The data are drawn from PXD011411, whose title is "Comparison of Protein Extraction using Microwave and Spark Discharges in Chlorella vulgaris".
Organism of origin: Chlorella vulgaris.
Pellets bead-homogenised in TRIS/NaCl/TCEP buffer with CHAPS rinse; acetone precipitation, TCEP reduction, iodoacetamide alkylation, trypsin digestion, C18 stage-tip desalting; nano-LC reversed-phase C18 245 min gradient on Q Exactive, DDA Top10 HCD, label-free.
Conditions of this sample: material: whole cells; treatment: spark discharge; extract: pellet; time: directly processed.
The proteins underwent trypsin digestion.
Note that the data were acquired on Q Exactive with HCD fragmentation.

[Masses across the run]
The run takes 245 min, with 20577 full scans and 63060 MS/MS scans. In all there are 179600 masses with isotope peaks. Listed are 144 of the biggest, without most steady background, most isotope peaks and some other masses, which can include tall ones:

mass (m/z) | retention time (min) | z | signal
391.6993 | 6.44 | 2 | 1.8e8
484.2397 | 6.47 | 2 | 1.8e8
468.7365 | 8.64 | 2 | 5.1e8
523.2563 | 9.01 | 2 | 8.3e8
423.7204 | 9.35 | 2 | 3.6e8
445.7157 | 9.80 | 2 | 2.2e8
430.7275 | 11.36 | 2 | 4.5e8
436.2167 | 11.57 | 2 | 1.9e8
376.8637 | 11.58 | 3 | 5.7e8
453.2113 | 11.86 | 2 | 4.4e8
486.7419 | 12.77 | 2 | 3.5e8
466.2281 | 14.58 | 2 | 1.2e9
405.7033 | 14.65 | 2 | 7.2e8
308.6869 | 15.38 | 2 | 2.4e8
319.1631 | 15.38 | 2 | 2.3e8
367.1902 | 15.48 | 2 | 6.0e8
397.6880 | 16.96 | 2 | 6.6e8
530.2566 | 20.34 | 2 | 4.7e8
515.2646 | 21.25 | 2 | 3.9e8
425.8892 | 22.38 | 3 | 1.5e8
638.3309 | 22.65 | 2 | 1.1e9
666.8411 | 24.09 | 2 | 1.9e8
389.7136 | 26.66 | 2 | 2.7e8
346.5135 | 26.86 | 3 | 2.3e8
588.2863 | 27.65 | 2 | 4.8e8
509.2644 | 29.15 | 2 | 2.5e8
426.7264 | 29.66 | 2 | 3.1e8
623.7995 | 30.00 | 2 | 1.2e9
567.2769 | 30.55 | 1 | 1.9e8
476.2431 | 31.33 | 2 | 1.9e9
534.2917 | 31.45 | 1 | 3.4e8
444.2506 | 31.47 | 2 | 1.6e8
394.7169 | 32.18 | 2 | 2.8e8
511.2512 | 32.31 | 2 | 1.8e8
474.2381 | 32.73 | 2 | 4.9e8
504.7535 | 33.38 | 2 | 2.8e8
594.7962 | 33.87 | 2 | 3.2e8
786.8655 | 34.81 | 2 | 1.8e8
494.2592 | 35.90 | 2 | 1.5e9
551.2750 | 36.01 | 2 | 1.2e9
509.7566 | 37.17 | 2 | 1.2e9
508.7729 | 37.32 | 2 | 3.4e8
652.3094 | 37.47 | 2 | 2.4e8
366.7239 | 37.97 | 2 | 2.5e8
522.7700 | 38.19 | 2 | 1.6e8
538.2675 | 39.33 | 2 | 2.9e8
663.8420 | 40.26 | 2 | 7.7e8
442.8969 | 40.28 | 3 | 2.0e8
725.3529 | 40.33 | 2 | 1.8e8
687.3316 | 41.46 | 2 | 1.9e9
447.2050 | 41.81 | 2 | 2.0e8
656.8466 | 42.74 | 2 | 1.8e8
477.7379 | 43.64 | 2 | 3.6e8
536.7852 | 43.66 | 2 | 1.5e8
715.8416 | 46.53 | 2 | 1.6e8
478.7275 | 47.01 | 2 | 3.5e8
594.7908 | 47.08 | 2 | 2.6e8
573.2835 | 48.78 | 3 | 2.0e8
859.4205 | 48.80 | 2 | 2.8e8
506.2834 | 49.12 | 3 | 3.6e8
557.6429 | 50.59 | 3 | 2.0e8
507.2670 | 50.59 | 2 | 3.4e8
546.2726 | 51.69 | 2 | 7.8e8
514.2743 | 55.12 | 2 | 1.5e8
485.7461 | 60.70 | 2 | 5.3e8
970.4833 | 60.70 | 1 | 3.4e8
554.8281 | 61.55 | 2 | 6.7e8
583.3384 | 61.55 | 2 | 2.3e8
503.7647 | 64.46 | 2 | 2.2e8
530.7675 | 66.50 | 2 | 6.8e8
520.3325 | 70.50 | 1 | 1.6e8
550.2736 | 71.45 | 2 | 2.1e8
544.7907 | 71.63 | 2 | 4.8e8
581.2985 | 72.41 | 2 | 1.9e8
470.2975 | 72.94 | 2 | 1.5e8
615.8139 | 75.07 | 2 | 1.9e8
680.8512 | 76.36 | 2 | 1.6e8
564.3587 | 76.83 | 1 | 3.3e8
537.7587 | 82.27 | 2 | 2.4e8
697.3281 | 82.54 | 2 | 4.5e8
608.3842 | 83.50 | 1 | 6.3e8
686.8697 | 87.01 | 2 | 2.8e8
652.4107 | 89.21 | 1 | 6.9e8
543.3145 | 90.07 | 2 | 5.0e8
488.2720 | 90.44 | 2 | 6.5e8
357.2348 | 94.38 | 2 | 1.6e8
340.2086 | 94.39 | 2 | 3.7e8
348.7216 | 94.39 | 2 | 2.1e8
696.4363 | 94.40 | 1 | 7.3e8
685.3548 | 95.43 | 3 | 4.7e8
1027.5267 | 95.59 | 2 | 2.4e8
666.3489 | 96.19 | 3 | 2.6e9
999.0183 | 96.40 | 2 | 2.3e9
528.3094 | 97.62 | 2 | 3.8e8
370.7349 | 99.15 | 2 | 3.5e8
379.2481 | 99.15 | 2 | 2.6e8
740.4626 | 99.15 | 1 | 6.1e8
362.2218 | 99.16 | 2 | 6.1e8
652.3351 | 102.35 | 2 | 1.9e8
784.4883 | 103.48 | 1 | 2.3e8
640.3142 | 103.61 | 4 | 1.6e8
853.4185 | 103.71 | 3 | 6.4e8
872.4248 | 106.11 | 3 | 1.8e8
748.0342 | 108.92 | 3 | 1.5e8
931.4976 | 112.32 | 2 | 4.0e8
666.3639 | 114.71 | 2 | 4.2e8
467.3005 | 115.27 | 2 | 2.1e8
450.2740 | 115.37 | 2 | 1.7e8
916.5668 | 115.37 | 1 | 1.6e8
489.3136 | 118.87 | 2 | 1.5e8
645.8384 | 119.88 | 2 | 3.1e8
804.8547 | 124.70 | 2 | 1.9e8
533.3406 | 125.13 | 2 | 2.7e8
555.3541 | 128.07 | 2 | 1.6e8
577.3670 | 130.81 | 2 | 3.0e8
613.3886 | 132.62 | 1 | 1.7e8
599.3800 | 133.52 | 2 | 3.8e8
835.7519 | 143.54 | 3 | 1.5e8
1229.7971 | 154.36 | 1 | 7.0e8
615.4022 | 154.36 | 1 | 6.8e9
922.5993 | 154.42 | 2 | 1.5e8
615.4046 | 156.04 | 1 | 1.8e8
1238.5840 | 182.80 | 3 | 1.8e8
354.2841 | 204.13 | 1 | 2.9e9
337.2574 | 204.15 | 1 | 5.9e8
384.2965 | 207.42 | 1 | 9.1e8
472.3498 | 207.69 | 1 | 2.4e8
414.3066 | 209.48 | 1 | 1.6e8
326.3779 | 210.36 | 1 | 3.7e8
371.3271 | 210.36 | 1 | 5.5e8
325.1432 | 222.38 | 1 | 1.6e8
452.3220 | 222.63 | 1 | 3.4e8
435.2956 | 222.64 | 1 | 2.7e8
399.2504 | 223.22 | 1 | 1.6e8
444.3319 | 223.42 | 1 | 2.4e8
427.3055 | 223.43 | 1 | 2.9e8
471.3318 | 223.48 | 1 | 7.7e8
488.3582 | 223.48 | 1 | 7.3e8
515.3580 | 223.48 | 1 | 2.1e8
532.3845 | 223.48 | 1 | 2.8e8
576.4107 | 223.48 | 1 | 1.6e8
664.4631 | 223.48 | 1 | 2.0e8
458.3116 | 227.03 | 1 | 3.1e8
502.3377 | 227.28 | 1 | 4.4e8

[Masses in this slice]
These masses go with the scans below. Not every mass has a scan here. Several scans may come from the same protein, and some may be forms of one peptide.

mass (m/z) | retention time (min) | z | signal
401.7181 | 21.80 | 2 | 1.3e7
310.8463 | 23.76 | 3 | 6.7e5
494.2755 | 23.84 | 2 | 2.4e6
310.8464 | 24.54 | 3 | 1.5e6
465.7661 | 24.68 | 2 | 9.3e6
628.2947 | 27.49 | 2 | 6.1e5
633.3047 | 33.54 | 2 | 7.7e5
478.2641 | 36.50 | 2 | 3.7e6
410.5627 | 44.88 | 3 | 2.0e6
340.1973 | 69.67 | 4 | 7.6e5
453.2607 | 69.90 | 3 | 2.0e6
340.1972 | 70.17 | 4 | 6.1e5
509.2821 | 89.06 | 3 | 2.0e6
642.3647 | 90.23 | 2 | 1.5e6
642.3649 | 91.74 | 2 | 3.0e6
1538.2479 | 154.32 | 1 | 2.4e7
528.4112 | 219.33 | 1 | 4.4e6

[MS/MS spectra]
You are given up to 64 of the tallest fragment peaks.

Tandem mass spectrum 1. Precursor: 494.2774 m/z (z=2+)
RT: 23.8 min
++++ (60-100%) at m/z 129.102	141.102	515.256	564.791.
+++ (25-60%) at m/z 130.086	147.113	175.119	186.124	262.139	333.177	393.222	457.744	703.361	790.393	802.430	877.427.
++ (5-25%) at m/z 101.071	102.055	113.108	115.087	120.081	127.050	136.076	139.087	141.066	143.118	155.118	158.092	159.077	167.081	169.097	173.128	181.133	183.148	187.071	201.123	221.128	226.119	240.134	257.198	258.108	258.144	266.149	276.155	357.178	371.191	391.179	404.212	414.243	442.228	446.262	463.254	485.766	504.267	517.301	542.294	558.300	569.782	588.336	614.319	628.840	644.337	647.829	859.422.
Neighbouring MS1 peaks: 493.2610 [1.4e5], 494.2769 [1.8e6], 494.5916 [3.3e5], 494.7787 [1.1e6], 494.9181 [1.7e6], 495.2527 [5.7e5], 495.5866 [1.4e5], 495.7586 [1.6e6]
Top hit: (+57.02)-KVDAALADK 0.85
Protein: Uncharacterized protein (D9Q98_009537, A0A9D4YSM2)
Identified fragments: y1-H2O 129.102, y1-NH3 130.086, y1 147.113, b1 186.124, a2 257.198, internal DAA 258.108, y2 262.139, y3 333.177, internal VDAA 357.178, internal DAAL 371.191, y4 446.262, precursor-NH3²⁺ 485.766, y5 517.301, b5 542.294, y6 588.336, y7 703.361, y8 802.430

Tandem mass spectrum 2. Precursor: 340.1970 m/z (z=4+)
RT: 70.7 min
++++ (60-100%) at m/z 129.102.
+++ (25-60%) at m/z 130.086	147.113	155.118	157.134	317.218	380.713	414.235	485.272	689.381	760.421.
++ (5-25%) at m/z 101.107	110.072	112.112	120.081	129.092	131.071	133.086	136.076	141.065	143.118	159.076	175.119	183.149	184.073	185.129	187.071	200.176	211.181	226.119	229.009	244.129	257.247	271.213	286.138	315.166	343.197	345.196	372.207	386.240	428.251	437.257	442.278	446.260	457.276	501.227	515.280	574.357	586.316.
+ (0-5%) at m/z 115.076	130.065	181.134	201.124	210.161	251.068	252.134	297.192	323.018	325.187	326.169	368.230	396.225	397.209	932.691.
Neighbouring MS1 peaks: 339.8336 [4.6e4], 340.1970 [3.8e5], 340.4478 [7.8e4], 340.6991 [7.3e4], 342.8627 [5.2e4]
Top hit: KVDAALADKEGLK 0.99
Protein: Uncharacterized protein (D9Q98_009537, A0A9D4YSM2)
Identified fragments: a1 101.107, y1-H2O 129.102, y1-NH3 130.086, y1 147.113, internal AL-CO 157.134, internal DA-CO 159.076, internal AL 185.129, internal DA 187.071, a2 200.176, b2-H2O 210.161, internal DK 244.129, internal VDA 286.138, internal ADK 315.166, y3 317.218, b3-H2O 325.187, b3-NH3 326.169, b3 343.197, y6²⁺ 345.196, y7²⁺ 380.713, a4 386.240, b4-H2O 396.225, b4-NH3 397.209, b4 414.235, y4-H2O 428.251, y8²⁺ 437.257, y4 446.260, a5 457.276, b5 485.272, y5 574.357, y6 689.381, y7 760.421

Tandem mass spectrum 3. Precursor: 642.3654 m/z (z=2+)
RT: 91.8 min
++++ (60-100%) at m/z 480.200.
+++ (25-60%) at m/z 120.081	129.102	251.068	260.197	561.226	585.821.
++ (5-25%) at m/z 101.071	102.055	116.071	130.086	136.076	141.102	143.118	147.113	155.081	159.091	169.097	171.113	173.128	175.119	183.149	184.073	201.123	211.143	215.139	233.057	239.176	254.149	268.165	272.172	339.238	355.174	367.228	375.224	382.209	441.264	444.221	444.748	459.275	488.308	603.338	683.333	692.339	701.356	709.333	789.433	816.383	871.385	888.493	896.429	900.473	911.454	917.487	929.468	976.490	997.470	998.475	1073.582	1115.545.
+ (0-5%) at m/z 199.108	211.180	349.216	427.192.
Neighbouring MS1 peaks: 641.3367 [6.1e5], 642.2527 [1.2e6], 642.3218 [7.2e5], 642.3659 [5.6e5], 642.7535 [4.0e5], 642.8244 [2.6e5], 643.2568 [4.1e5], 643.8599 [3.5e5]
Top hit: LPGVQSVDIDLK 0.99
Protein: HMA domain-containing protein (D9Q98_003584, A0A9D4TTC5)
Identified fragments: Q immonium 101.071, y1-H2O 129.102, y1-NH3 130.086, y1 147.113, a2 183.149, b2 211.143, internal PGV 254.149, y2 260.197, b3 268.165, y3 375.224, internal PGVQ 382.209, y4 488.308, y11²⁺ 585.821, y5 603.338, y7 789.433, y8-NH3 900.473, y8 917.487, y10 1073.582

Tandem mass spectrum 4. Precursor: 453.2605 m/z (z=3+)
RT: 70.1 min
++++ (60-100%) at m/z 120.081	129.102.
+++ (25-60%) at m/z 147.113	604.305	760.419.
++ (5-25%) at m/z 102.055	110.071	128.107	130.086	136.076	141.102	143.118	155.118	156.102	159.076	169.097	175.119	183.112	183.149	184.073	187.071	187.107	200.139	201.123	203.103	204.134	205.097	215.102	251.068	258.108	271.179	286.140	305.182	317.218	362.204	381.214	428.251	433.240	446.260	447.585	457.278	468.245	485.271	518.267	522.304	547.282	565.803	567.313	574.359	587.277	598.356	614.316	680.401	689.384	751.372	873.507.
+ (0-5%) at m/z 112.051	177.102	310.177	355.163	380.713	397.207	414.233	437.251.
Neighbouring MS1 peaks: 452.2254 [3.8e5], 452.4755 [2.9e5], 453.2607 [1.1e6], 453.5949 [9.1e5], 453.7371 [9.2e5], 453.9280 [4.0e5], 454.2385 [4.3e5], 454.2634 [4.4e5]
The same neutral mass as scan 2, at another charge. Recurring here: that scan's y1, y3, y4, y5, y6, y7, y7²⁺ and y8²⁺.
Top hit: KVDAALADKEGLK 0.99
Protein: Uncharacterized protein (D9Q98_009537, A0A9D4YSM2)
Identified fragments: E immonium 102.055, y1-H2O 129.102, y1-NH3 130.086, y1 147.113, internal DAA 258.108, internal VDA 286.140, y3 317.218, y7²⁺ 380.713, b4-NH3 397.207, b4 414.233, y4-H2O 428.251, y8²⁺ 437.251, y4 446.260, precursor-NH3³⁺ 447.585, a5 457.278, b5-NH3 468.245, b5 485.271, y11²⁺ 565.803, y5 574.359, b6 598.356, y6 689.384, y7 760.419, y8 873.507

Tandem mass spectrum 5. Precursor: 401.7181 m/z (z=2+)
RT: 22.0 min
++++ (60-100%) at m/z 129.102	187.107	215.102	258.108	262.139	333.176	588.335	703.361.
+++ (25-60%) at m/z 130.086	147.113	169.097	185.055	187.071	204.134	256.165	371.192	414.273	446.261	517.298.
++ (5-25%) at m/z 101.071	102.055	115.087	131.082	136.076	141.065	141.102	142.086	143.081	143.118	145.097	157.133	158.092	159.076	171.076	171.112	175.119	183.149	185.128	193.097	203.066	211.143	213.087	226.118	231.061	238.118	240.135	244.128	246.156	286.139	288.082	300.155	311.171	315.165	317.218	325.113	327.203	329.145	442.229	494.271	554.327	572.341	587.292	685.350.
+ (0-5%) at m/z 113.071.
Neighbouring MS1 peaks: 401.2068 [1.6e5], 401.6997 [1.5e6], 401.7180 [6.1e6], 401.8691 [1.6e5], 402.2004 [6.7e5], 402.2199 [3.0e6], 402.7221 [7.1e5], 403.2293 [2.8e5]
Relative to scan 1, the neutral mass is about 185.12 Da lighter. The peaks in common include that scan's y1, y2, y3, y4, y5, y6 and y7.
Top hit: VDAALADK 0.99
Protein: Uncharacterized protein (D9Q98_009537, A0A9D4YSM2)
Identified fragments: internal AA-CO 115.087, y1-H2O 129.102, y1-NH3 130.086, internal AA 143.081, y1 147.113, internal AL-CO 157.133, internal DA-CO 159.076, internal AL 185.128, internal DA 187.071, a2 187.107, b2 215.102, y2-H2O 244.128, internal AAL 256.165, internal DAA 258.108, y2 262.139, b3 286.139, internal LAD 300.155, y3-H2O 315.165, internal AALA 327.203, y3 333.176, internal DAAL 371.192, y4 446.261, y5 517.298, y6 588.335, y7-H2O 685.350, y7 703.361

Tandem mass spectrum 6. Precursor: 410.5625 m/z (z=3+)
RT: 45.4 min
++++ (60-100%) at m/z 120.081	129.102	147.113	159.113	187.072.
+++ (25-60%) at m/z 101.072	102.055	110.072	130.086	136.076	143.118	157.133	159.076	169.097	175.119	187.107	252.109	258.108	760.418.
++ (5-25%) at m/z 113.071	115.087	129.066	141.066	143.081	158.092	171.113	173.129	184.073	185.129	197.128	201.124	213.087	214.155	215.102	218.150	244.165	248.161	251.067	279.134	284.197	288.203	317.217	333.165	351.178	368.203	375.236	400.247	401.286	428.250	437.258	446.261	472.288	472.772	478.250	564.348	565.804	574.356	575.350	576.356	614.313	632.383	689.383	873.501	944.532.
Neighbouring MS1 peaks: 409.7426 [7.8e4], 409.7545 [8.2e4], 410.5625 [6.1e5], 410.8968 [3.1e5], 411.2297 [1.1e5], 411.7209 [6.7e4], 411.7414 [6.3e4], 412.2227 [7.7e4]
Relative to scan 2, this peptide measures about 128.09 Da lighter. Recurring here: that scan's y1, y3, y4, y5, y6, y7 and y8²⁺. Shifted by that mass: that scan's b3 to 215.102 (b2 here).
Top hit: VDAALADKEGLK 0.99
Protein: Uncharacterized protein (D9Q98_009537, A0A9D4YSM2)
Identified fragments: E immonium 102.055, y1-H2O 129.102, y1-NH3 130.086, y1 147.113, y3²⁺ 159.113, a2 187.107, b2 215.102, internal DAA 258.108, y3 317.217, y4-H2O 428.250, y8²⁺ 437.258, y4 446.261, y9²⁺ 472.772, y11²⁺ 565.804, y5 574.356, y6 689.383, y7 760.418, y8 873.501, y9 944.532

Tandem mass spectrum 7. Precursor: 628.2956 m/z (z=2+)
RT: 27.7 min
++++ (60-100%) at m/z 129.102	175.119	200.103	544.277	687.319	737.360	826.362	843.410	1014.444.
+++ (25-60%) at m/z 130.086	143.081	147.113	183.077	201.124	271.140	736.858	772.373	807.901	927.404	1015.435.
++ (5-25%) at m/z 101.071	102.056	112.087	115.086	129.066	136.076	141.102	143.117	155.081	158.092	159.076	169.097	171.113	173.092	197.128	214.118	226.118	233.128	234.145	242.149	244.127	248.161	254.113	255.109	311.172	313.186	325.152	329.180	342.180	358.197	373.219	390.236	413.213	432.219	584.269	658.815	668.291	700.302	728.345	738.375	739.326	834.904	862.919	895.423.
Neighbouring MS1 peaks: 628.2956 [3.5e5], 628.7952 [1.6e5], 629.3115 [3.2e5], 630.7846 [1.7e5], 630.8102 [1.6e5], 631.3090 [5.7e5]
Top hit: AGISTSAM(+31.99)DAATK 0.90
Protein: Uncharacterized protein (D9Q98_009537, A0A9D4YSM2)
Identified fragments: a2 101.071, b2 129.066, y1-H2O 129.102, y1-NH3 130.086, y1 147.113, internal AAT-H2O 226.118, b3 242.149, internal AAT 244.127, y2 248.161, b4-H2O 311.172, b4 329.180, y4 390.236, y12-NH3²⁺ 584.269, y6 668.291, y7 739.326, y8 826.362, y9 927.404, y10 1014.444

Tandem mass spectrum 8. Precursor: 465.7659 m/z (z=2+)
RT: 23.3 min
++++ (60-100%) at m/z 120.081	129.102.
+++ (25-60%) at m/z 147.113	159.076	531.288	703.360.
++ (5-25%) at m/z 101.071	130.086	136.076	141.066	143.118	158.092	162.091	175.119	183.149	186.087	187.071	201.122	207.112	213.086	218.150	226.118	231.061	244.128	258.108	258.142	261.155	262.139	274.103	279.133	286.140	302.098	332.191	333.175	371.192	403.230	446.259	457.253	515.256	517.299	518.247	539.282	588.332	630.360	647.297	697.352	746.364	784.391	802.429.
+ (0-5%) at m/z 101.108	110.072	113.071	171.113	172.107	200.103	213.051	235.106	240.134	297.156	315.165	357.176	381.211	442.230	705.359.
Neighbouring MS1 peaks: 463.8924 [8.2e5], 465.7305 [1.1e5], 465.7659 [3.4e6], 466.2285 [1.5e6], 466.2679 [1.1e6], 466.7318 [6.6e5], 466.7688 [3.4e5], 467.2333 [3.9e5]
Against scan 1, the neutral mass is about 57.02 Da lighter. Recurring here: that scan's y1, y2, y3, y4, y5, y6, y7 and y8.
Top hit: KVDAALADK 0.99
Protein: Uncharacterized protein (D9Q98_009537, A0A9D4YSM2)
Identified fragments: a1 101.108, y1-H2O 129.102, y1-NH3 130.086, y1 147.113, y2-H2O 244.128, internal DAA 258.108, y2 262.139, internal VDA 286.140, y3-H2O 315.165, y3 333.175, internal VDAA 357.176, internal DAAL 371.192, y4 446.259, precursor-NH3²⁺ 457.253, y5 517.299, y6 588.332, y7 703.360, y8 802.429

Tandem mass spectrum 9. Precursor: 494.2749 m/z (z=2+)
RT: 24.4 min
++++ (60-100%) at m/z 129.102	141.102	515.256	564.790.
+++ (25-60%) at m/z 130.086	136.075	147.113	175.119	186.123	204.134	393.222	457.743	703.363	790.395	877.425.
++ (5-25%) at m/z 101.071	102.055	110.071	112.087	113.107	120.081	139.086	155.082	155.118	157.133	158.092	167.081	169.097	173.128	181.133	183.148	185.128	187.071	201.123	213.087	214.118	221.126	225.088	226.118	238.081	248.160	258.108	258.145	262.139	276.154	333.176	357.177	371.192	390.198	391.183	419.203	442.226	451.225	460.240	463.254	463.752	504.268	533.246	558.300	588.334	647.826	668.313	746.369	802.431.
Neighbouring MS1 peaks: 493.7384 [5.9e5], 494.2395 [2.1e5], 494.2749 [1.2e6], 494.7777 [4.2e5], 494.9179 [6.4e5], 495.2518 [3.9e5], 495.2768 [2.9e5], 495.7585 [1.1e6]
Same precursor as scan 1. Recurring here: scan 1's b1, y1, y2, y3, y6, y7 and y8.
Top hit: (+57.02)-KVDAALADK 0.75; else K(+57.02)VDAALADK 0.15
Same sequence; the site is what is uncertain.
Protein: Uncharacterized protein (D9Q98_009537, A0A9D4YSM2)
Identified fragments (top candidate): y1-H2O 129.102, y1-NH3 130.086, y1 147.113, b1 186.123, y2 262.139, y3 333.176, y6 588.334, y7 703.363, y8 802.431

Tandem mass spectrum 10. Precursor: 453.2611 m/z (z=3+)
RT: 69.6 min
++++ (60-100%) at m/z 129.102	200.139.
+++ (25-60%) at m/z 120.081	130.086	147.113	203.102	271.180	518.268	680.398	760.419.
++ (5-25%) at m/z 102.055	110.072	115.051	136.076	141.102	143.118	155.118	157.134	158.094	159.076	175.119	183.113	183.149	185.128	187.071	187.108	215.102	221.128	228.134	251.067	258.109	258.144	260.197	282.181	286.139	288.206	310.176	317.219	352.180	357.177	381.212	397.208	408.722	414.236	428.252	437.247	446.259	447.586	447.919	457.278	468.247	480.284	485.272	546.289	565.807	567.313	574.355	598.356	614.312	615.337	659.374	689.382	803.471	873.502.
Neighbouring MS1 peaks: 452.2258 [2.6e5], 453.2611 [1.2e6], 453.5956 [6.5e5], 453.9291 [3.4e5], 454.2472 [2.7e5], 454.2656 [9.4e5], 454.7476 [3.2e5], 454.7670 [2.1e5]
Same precursor as scan 4. Recurring here: scan 4's y1, y3, y4, y5, y6, y7, y8 and y11²⁺.
Top hit: KVDAALADKEGLK 0.99
Protein: Uncharacterized protein (D9Q98_009537, A0A9D4YSM2)
Identified fragments: E immonium 102.055, y1-H2O 129.102, y1-NH3 130.086, y1 147.113, internal DAA 258.109, y2 260.197, internal VDA 286.139, y3 317.219, internal VDAA 357.177, b4-NH3 397.208, b4 414.236, y4-H2O 428.252, y4 446.259, precursor-NH3³⁺ 447.586, precursor-NH3³⁺ isotope 447.919, a5 457.278, b5-NH3 468.247, b5 485.272, y11²⁺ 565.807, y5 574.355, b6 598.356, y12²⁺ 615.337, y6 689.382, y7 760.419, y8 873.502

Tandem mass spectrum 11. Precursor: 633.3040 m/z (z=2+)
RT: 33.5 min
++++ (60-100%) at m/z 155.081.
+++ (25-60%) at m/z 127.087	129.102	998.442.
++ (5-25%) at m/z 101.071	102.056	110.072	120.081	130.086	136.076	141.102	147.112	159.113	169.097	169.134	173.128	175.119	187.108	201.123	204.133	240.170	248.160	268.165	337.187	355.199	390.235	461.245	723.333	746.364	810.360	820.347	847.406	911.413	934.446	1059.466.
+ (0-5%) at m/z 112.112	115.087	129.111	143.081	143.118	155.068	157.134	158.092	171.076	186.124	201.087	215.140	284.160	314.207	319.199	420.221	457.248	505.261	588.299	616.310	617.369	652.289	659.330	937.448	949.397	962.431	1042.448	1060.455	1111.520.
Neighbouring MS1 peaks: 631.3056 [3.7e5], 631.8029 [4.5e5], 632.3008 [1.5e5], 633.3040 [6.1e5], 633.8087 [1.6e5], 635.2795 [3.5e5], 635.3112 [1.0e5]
Compared with scan 7, the neutral mass is about 10.02 Da heavier. Shared peaks include scan 7's y1, y2 and y4.
Top hit: (+26.02)-AGISTSAM(+15.99)DAATK 0.90
Protein: Uncharacterized protein (D9Q98_009537, A0A9D4YSM2)
Identified fragments: internal AA-CO 115.087, a2 127.087, y1-H2O 129.102, y1-NH3 130.086, internal AA 143.081, y1 147.112, b2 155.081, internal IS-CO 173.128, internal IS 201.123, a3 240.170, y2 248.160, b3 268.165, y3 319.199, b4-H2O 337.187, b4 355.199, y4 390.235, y5 505.261, y6-CH4SO 588.299, y7 723.333, y8-CH4SO 746.364, y8 810.360, y9 911.413, y10-CH4SO 934.446, y10 998.442, y11 1111.520

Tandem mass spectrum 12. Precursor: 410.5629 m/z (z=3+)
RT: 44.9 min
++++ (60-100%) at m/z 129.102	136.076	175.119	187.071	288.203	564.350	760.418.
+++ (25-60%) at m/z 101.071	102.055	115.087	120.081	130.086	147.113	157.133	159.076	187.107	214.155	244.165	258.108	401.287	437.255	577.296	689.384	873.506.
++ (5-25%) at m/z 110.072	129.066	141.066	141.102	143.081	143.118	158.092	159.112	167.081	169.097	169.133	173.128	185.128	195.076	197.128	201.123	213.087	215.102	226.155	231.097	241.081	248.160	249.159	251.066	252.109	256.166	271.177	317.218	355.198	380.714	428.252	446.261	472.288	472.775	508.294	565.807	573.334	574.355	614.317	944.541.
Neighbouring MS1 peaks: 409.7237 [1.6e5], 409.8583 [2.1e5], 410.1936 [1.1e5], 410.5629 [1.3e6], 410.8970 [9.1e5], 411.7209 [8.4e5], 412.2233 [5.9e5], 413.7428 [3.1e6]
The same precursor as scan 6. The peaks in common include scan 6's y5, y6, y7, y8, y8²⁺, y9, y9²⁺ and y11²⁺.
Top hit: VDAALADKEGLK 0.99
Protein: Uncharacterized protein (D9Q98_009537, A0A9D4YSM2)
Identified fragments: E immonium 102.055, y1-H2O 129.102, y1-NH3 130.086, y1 147.113, y3²⁺ 159.112, a2 187.107, b2 215.102, internal AAL 256.166, internal DAA 258.108, y3 317.218, y7²⁺ 380.714, y4-H2O 428.252, y8²⁺ 437.255, y4 446.261, y9²⁺ 472.775, y10²⁺ 508.294, y11²⁺ 565.807, y5 574.355, y6 689.384, y7 760.418, y8 873.506, y9 944.541

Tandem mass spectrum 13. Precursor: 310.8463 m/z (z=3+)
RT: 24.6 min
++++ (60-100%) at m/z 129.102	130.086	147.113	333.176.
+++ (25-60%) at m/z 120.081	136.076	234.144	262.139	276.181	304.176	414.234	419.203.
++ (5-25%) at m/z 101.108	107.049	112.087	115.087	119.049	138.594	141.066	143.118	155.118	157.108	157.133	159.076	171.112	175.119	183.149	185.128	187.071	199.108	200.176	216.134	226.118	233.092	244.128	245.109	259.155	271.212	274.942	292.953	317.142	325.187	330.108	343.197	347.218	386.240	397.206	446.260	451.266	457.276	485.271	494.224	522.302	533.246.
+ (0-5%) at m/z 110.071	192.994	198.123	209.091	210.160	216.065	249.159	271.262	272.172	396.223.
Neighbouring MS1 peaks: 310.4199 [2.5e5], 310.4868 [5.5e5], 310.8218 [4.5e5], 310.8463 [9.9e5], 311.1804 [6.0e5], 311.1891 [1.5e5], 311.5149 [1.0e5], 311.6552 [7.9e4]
The same neutral mass as scan 8, at another charge. Shared peaks include scan 8's y1, y2, y3 and y4.
Top hit: KVDAALADK 0.99
Protein: Uncharacterized protein (D9Q98_009537, A0A9D4YSM2)
Identified fragments: a1 101.108, y1-H2O 129.102, y1-NH3 130.086, y1 147.113, b4-NH3²⁺ 199.108, a2 200.176, b2-H2O 210.160, y2-H2O 244.128, y5²⁺ 259.155, y2 262.139, b3-H2O 325.187, y3 333.176, b3 343.197, a4 386.240, b4-H2O 396.223, b4-NH3 397.206, b4 414.234, y4 446.260, a5 457.276, b5 485.271

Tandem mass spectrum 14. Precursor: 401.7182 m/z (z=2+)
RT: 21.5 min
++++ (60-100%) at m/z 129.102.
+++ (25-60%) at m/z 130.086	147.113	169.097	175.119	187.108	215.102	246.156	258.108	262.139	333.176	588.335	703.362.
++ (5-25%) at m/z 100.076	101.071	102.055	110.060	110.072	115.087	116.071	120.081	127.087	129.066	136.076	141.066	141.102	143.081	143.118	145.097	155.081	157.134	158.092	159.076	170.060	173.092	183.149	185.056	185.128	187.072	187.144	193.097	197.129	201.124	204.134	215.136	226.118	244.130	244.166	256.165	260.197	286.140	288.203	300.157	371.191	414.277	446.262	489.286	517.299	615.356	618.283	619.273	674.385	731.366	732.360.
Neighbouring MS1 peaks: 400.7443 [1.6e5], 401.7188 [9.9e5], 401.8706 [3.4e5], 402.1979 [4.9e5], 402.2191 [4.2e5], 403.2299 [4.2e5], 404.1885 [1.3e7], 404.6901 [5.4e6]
Same precursor as scan 5. The peaks in common include scan 5's b3, y1, y2, y3, y4, y5, y6 and y7.
Top hit: VDAALADK 0.99
Protein: Uncharacterized protein (D9Q98_009537, A0A9D4YSM2)
Identified fragments: y1-H2O 129.102, y1-NH3 130.086, y1 147.113, a2 187.108, b2 215.102, y2-H2O 244.130, internal AAL 256.165, internal DAA 258.108, y2 262.139, b3 286.140, internal LAD 300.157, y3 333.176, internal DAAL 371.191, y4 446.262, y5 517.299, y6 588.335, y7 703.362

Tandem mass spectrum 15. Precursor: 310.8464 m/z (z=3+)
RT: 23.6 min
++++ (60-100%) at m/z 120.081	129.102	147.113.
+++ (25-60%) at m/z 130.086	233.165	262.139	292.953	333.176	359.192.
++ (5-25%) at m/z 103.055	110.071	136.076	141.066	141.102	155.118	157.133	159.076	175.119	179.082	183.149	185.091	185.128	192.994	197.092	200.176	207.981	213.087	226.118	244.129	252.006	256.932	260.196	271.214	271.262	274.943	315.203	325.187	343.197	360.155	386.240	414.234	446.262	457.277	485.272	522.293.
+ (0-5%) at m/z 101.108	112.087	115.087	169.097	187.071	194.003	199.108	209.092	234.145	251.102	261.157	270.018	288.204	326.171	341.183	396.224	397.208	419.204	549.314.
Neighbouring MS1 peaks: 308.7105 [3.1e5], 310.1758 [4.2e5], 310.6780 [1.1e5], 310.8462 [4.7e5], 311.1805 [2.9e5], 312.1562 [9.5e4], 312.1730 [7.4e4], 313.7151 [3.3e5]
The same neutral mass as scan 8, in a different charge state and at about the same time. Recurring here: scan 8's y1, y2, y3 and y4.
Top hit: KVDAALADK 0.99
Protein: Uncharacterized protein (D9Q98_009537, A0A9D4YSM2)
Identified fragments: a1 101.108, y1-H2O 129.102, y1-NH3 130.086, y1 147.113, b4-NH3²⁺ 199.108, a2 200.176, y2-H2O 244.129, y2 262.139, a3 315.203, b3-H2O 325.187, b3-NH3 326.171, y3 333.176, b3 343.197, a4 386.240, b4-H2O 396.224, b4-NH3 397.208, b4 414.234, y4 446.262, a5 457.277, b5 485.272

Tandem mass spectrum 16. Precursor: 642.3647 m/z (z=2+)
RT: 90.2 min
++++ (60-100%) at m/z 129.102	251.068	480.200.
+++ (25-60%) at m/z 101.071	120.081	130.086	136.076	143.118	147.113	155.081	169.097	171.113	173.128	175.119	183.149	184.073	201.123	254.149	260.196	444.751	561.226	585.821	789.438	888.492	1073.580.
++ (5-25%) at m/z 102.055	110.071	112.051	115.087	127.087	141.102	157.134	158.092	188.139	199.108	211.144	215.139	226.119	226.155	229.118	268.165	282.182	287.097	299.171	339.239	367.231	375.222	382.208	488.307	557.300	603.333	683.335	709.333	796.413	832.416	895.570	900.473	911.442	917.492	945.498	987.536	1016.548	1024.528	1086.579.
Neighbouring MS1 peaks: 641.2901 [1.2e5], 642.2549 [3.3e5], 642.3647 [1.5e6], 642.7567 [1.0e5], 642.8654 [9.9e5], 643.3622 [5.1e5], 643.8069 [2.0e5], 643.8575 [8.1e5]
The same precursor as scan 3, but 2 min earlier. Recurring here: scan 3's y2, y3, y4, y5, y7, y8, y10 and y11²⁺.
Top hit: LPGVQSVDIDLK 0.99
Protein: HMA domain-containing protein (D9Q98_003584, A0A9D4TTC5)
Identified fragments: Q immonium 101.071, y1-H2O 129.102, y1-NH3 130.086, y1 147.113, a2 183.149, b2 211.144, internal PGV 254.149, y2 260.196, b3 268.165, a4 339.239, b4 367.231, y3 375.222, internal PGVQ 382.208, y4 488.307, y11²⁺ 585.821, y5 603.333, y7 789.438, b8 796.413, y8-NH3 900.473, y8 917.492, b10 1024.528, y10 1073.580

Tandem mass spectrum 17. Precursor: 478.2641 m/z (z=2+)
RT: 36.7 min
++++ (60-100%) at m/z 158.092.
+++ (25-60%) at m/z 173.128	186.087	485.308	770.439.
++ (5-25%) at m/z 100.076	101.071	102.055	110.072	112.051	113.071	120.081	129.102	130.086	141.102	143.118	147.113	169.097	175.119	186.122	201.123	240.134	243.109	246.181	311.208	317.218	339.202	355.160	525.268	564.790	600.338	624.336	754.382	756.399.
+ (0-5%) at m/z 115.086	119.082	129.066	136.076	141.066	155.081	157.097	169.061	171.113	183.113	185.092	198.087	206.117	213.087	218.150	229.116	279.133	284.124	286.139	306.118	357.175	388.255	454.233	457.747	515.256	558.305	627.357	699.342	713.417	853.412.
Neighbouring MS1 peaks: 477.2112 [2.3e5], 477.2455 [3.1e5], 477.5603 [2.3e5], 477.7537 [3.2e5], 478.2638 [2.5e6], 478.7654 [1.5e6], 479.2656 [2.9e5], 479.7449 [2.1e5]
Top hit: (+57.02)-GAGLDPAAVK 0.65
Protein: HMA domain-containing protein (D9Q98_003584, A0A9D4TTC5), if the peptide is right
Identified fragments: internal AG-CO 101.071, internal AG 129.066, y1-H2O 129.102, y1-NH3 130.086, internal PA-CO 141.102, internal GL-CO 143.118, y1 147.113, a2 158.092, internal PA 169.097, internal GL 171.113, internal DP-CO 185.092, b2 186.087, internal LD-CO 201.123, internal DP 213.087, internal LD 229.116, internal PAA 240.134, b3 243.109, y2 246.181, internal DPA 284.124, internal GLD 286.139, y3 317.218, internal PAAV 339.202, internal DPAA 355.160, internal AGLD 357.175, y4 388.255, y5 485.308, y6 600.338, y7 713.417, y8 770.439

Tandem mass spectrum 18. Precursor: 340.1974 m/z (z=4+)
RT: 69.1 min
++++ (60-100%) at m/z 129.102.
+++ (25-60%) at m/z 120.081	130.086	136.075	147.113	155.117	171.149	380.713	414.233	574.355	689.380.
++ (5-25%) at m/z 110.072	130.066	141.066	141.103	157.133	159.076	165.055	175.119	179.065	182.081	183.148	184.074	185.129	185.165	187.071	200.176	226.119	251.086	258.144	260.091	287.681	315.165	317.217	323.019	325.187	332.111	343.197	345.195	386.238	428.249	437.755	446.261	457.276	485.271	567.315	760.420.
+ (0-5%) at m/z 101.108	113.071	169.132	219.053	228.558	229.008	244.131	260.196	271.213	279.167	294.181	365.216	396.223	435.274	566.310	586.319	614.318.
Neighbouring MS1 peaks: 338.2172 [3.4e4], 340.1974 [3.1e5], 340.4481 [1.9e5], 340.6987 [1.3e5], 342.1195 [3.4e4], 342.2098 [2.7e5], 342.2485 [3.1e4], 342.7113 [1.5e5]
The same neutral mass as scan 4, at another charge. The peaks in common include that scan's b5, y1, y3, y4, y5, y6, y7 and y7²⁺.
Top hit: KVDAALADKEGLK 0.99
Protein: Uncharacterized protein (D9Q98_009537, A0A9D4YSM2)
Identified fragments: a1 101.108, y1-H2O 129.102, y1-NH3 130.086, y1 147.113, a2 200.176, y2 260.196, y5-NH3²⁺ 279.167, y5²⁺ 287.681, internal ADK 315.165, y3 317.217, b3-H2O 325.187, b3 343.197, y6²⁺ 345.195, y7²⁺ 380.713, a4 386.238, b4-H2O 396.223, b4 414.233, y4-H2O 428.249, y4 446.261, a5 457.276, b5 485.271, y5 574.355, y6 689.380, y7 760.420

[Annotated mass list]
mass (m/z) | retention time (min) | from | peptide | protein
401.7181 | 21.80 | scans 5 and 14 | VDAALADK | Uncharacterized protein (A0A9D4YSM2)
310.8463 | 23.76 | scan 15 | KVDAALADK | Uncharacterized protein (A0A9D4YSM2)
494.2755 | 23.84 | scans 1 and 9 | (+57.02)-KVDAALADK | Uncharacterized protein (A0A9D4YSM2)
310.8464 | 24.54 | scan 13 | KVDAALADK | Uncharacterized protein (A0A9D4YSM2)
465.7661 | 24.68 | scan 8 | KVDAALADK | Uncharacterized protein (A0A9D4YSM2)
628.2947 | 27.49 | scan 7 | AGISTSAM(+31.99)DAATK | Uncharacterized protein (A0A9D4YSM2)
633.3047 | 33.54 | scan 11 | (+26.02)-AGISTSAM(+15.99)DAATK | Uncharacterized protein (A0A9D4YSM2)
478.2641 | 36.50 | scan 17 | (+57.02)-GAGLDPAAVK (uncertain) | HMA domain-containing protein (A0A9D4TTC5), if the peptide is right
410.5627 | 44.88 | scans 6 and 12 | VDAALADKEGLK | Uncharacterized protein (A0A9D4YSM2)
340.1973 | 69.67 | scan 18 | KVDAALADKEGLK | Uncharacterized protein (A0A9D4YSM2)
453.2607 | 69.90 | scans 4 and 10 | KVDAALADKEGLK | Uncharacterized protein (A0A9D4YSM2)
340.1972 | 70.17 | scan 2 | KVDAALADKEGLK | Uncharacterized protein (A0A9D4YSM2)
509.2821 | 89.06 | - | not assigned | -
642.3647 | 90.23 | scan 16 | LPGVQSVDIDLK | HMA domain-containing protein (A0A9D4TTC5)
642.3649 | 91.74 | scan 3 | LPGVQSVDIDLK | HMA domain-containing protein (A0A9D4TTC5)
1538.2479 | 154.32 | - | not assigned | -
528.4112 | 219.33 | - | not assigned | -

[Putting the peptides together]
- Scans 1, 2, 4, 5, 6, 7, 8, 9, 10, 11, 12, 13, 14, 15 and 18: 5 peptides of Uncharacterized protein (D9Q98_009537, A0A9D4YSM2). These scans cover residues 38-63 of its 127 residues.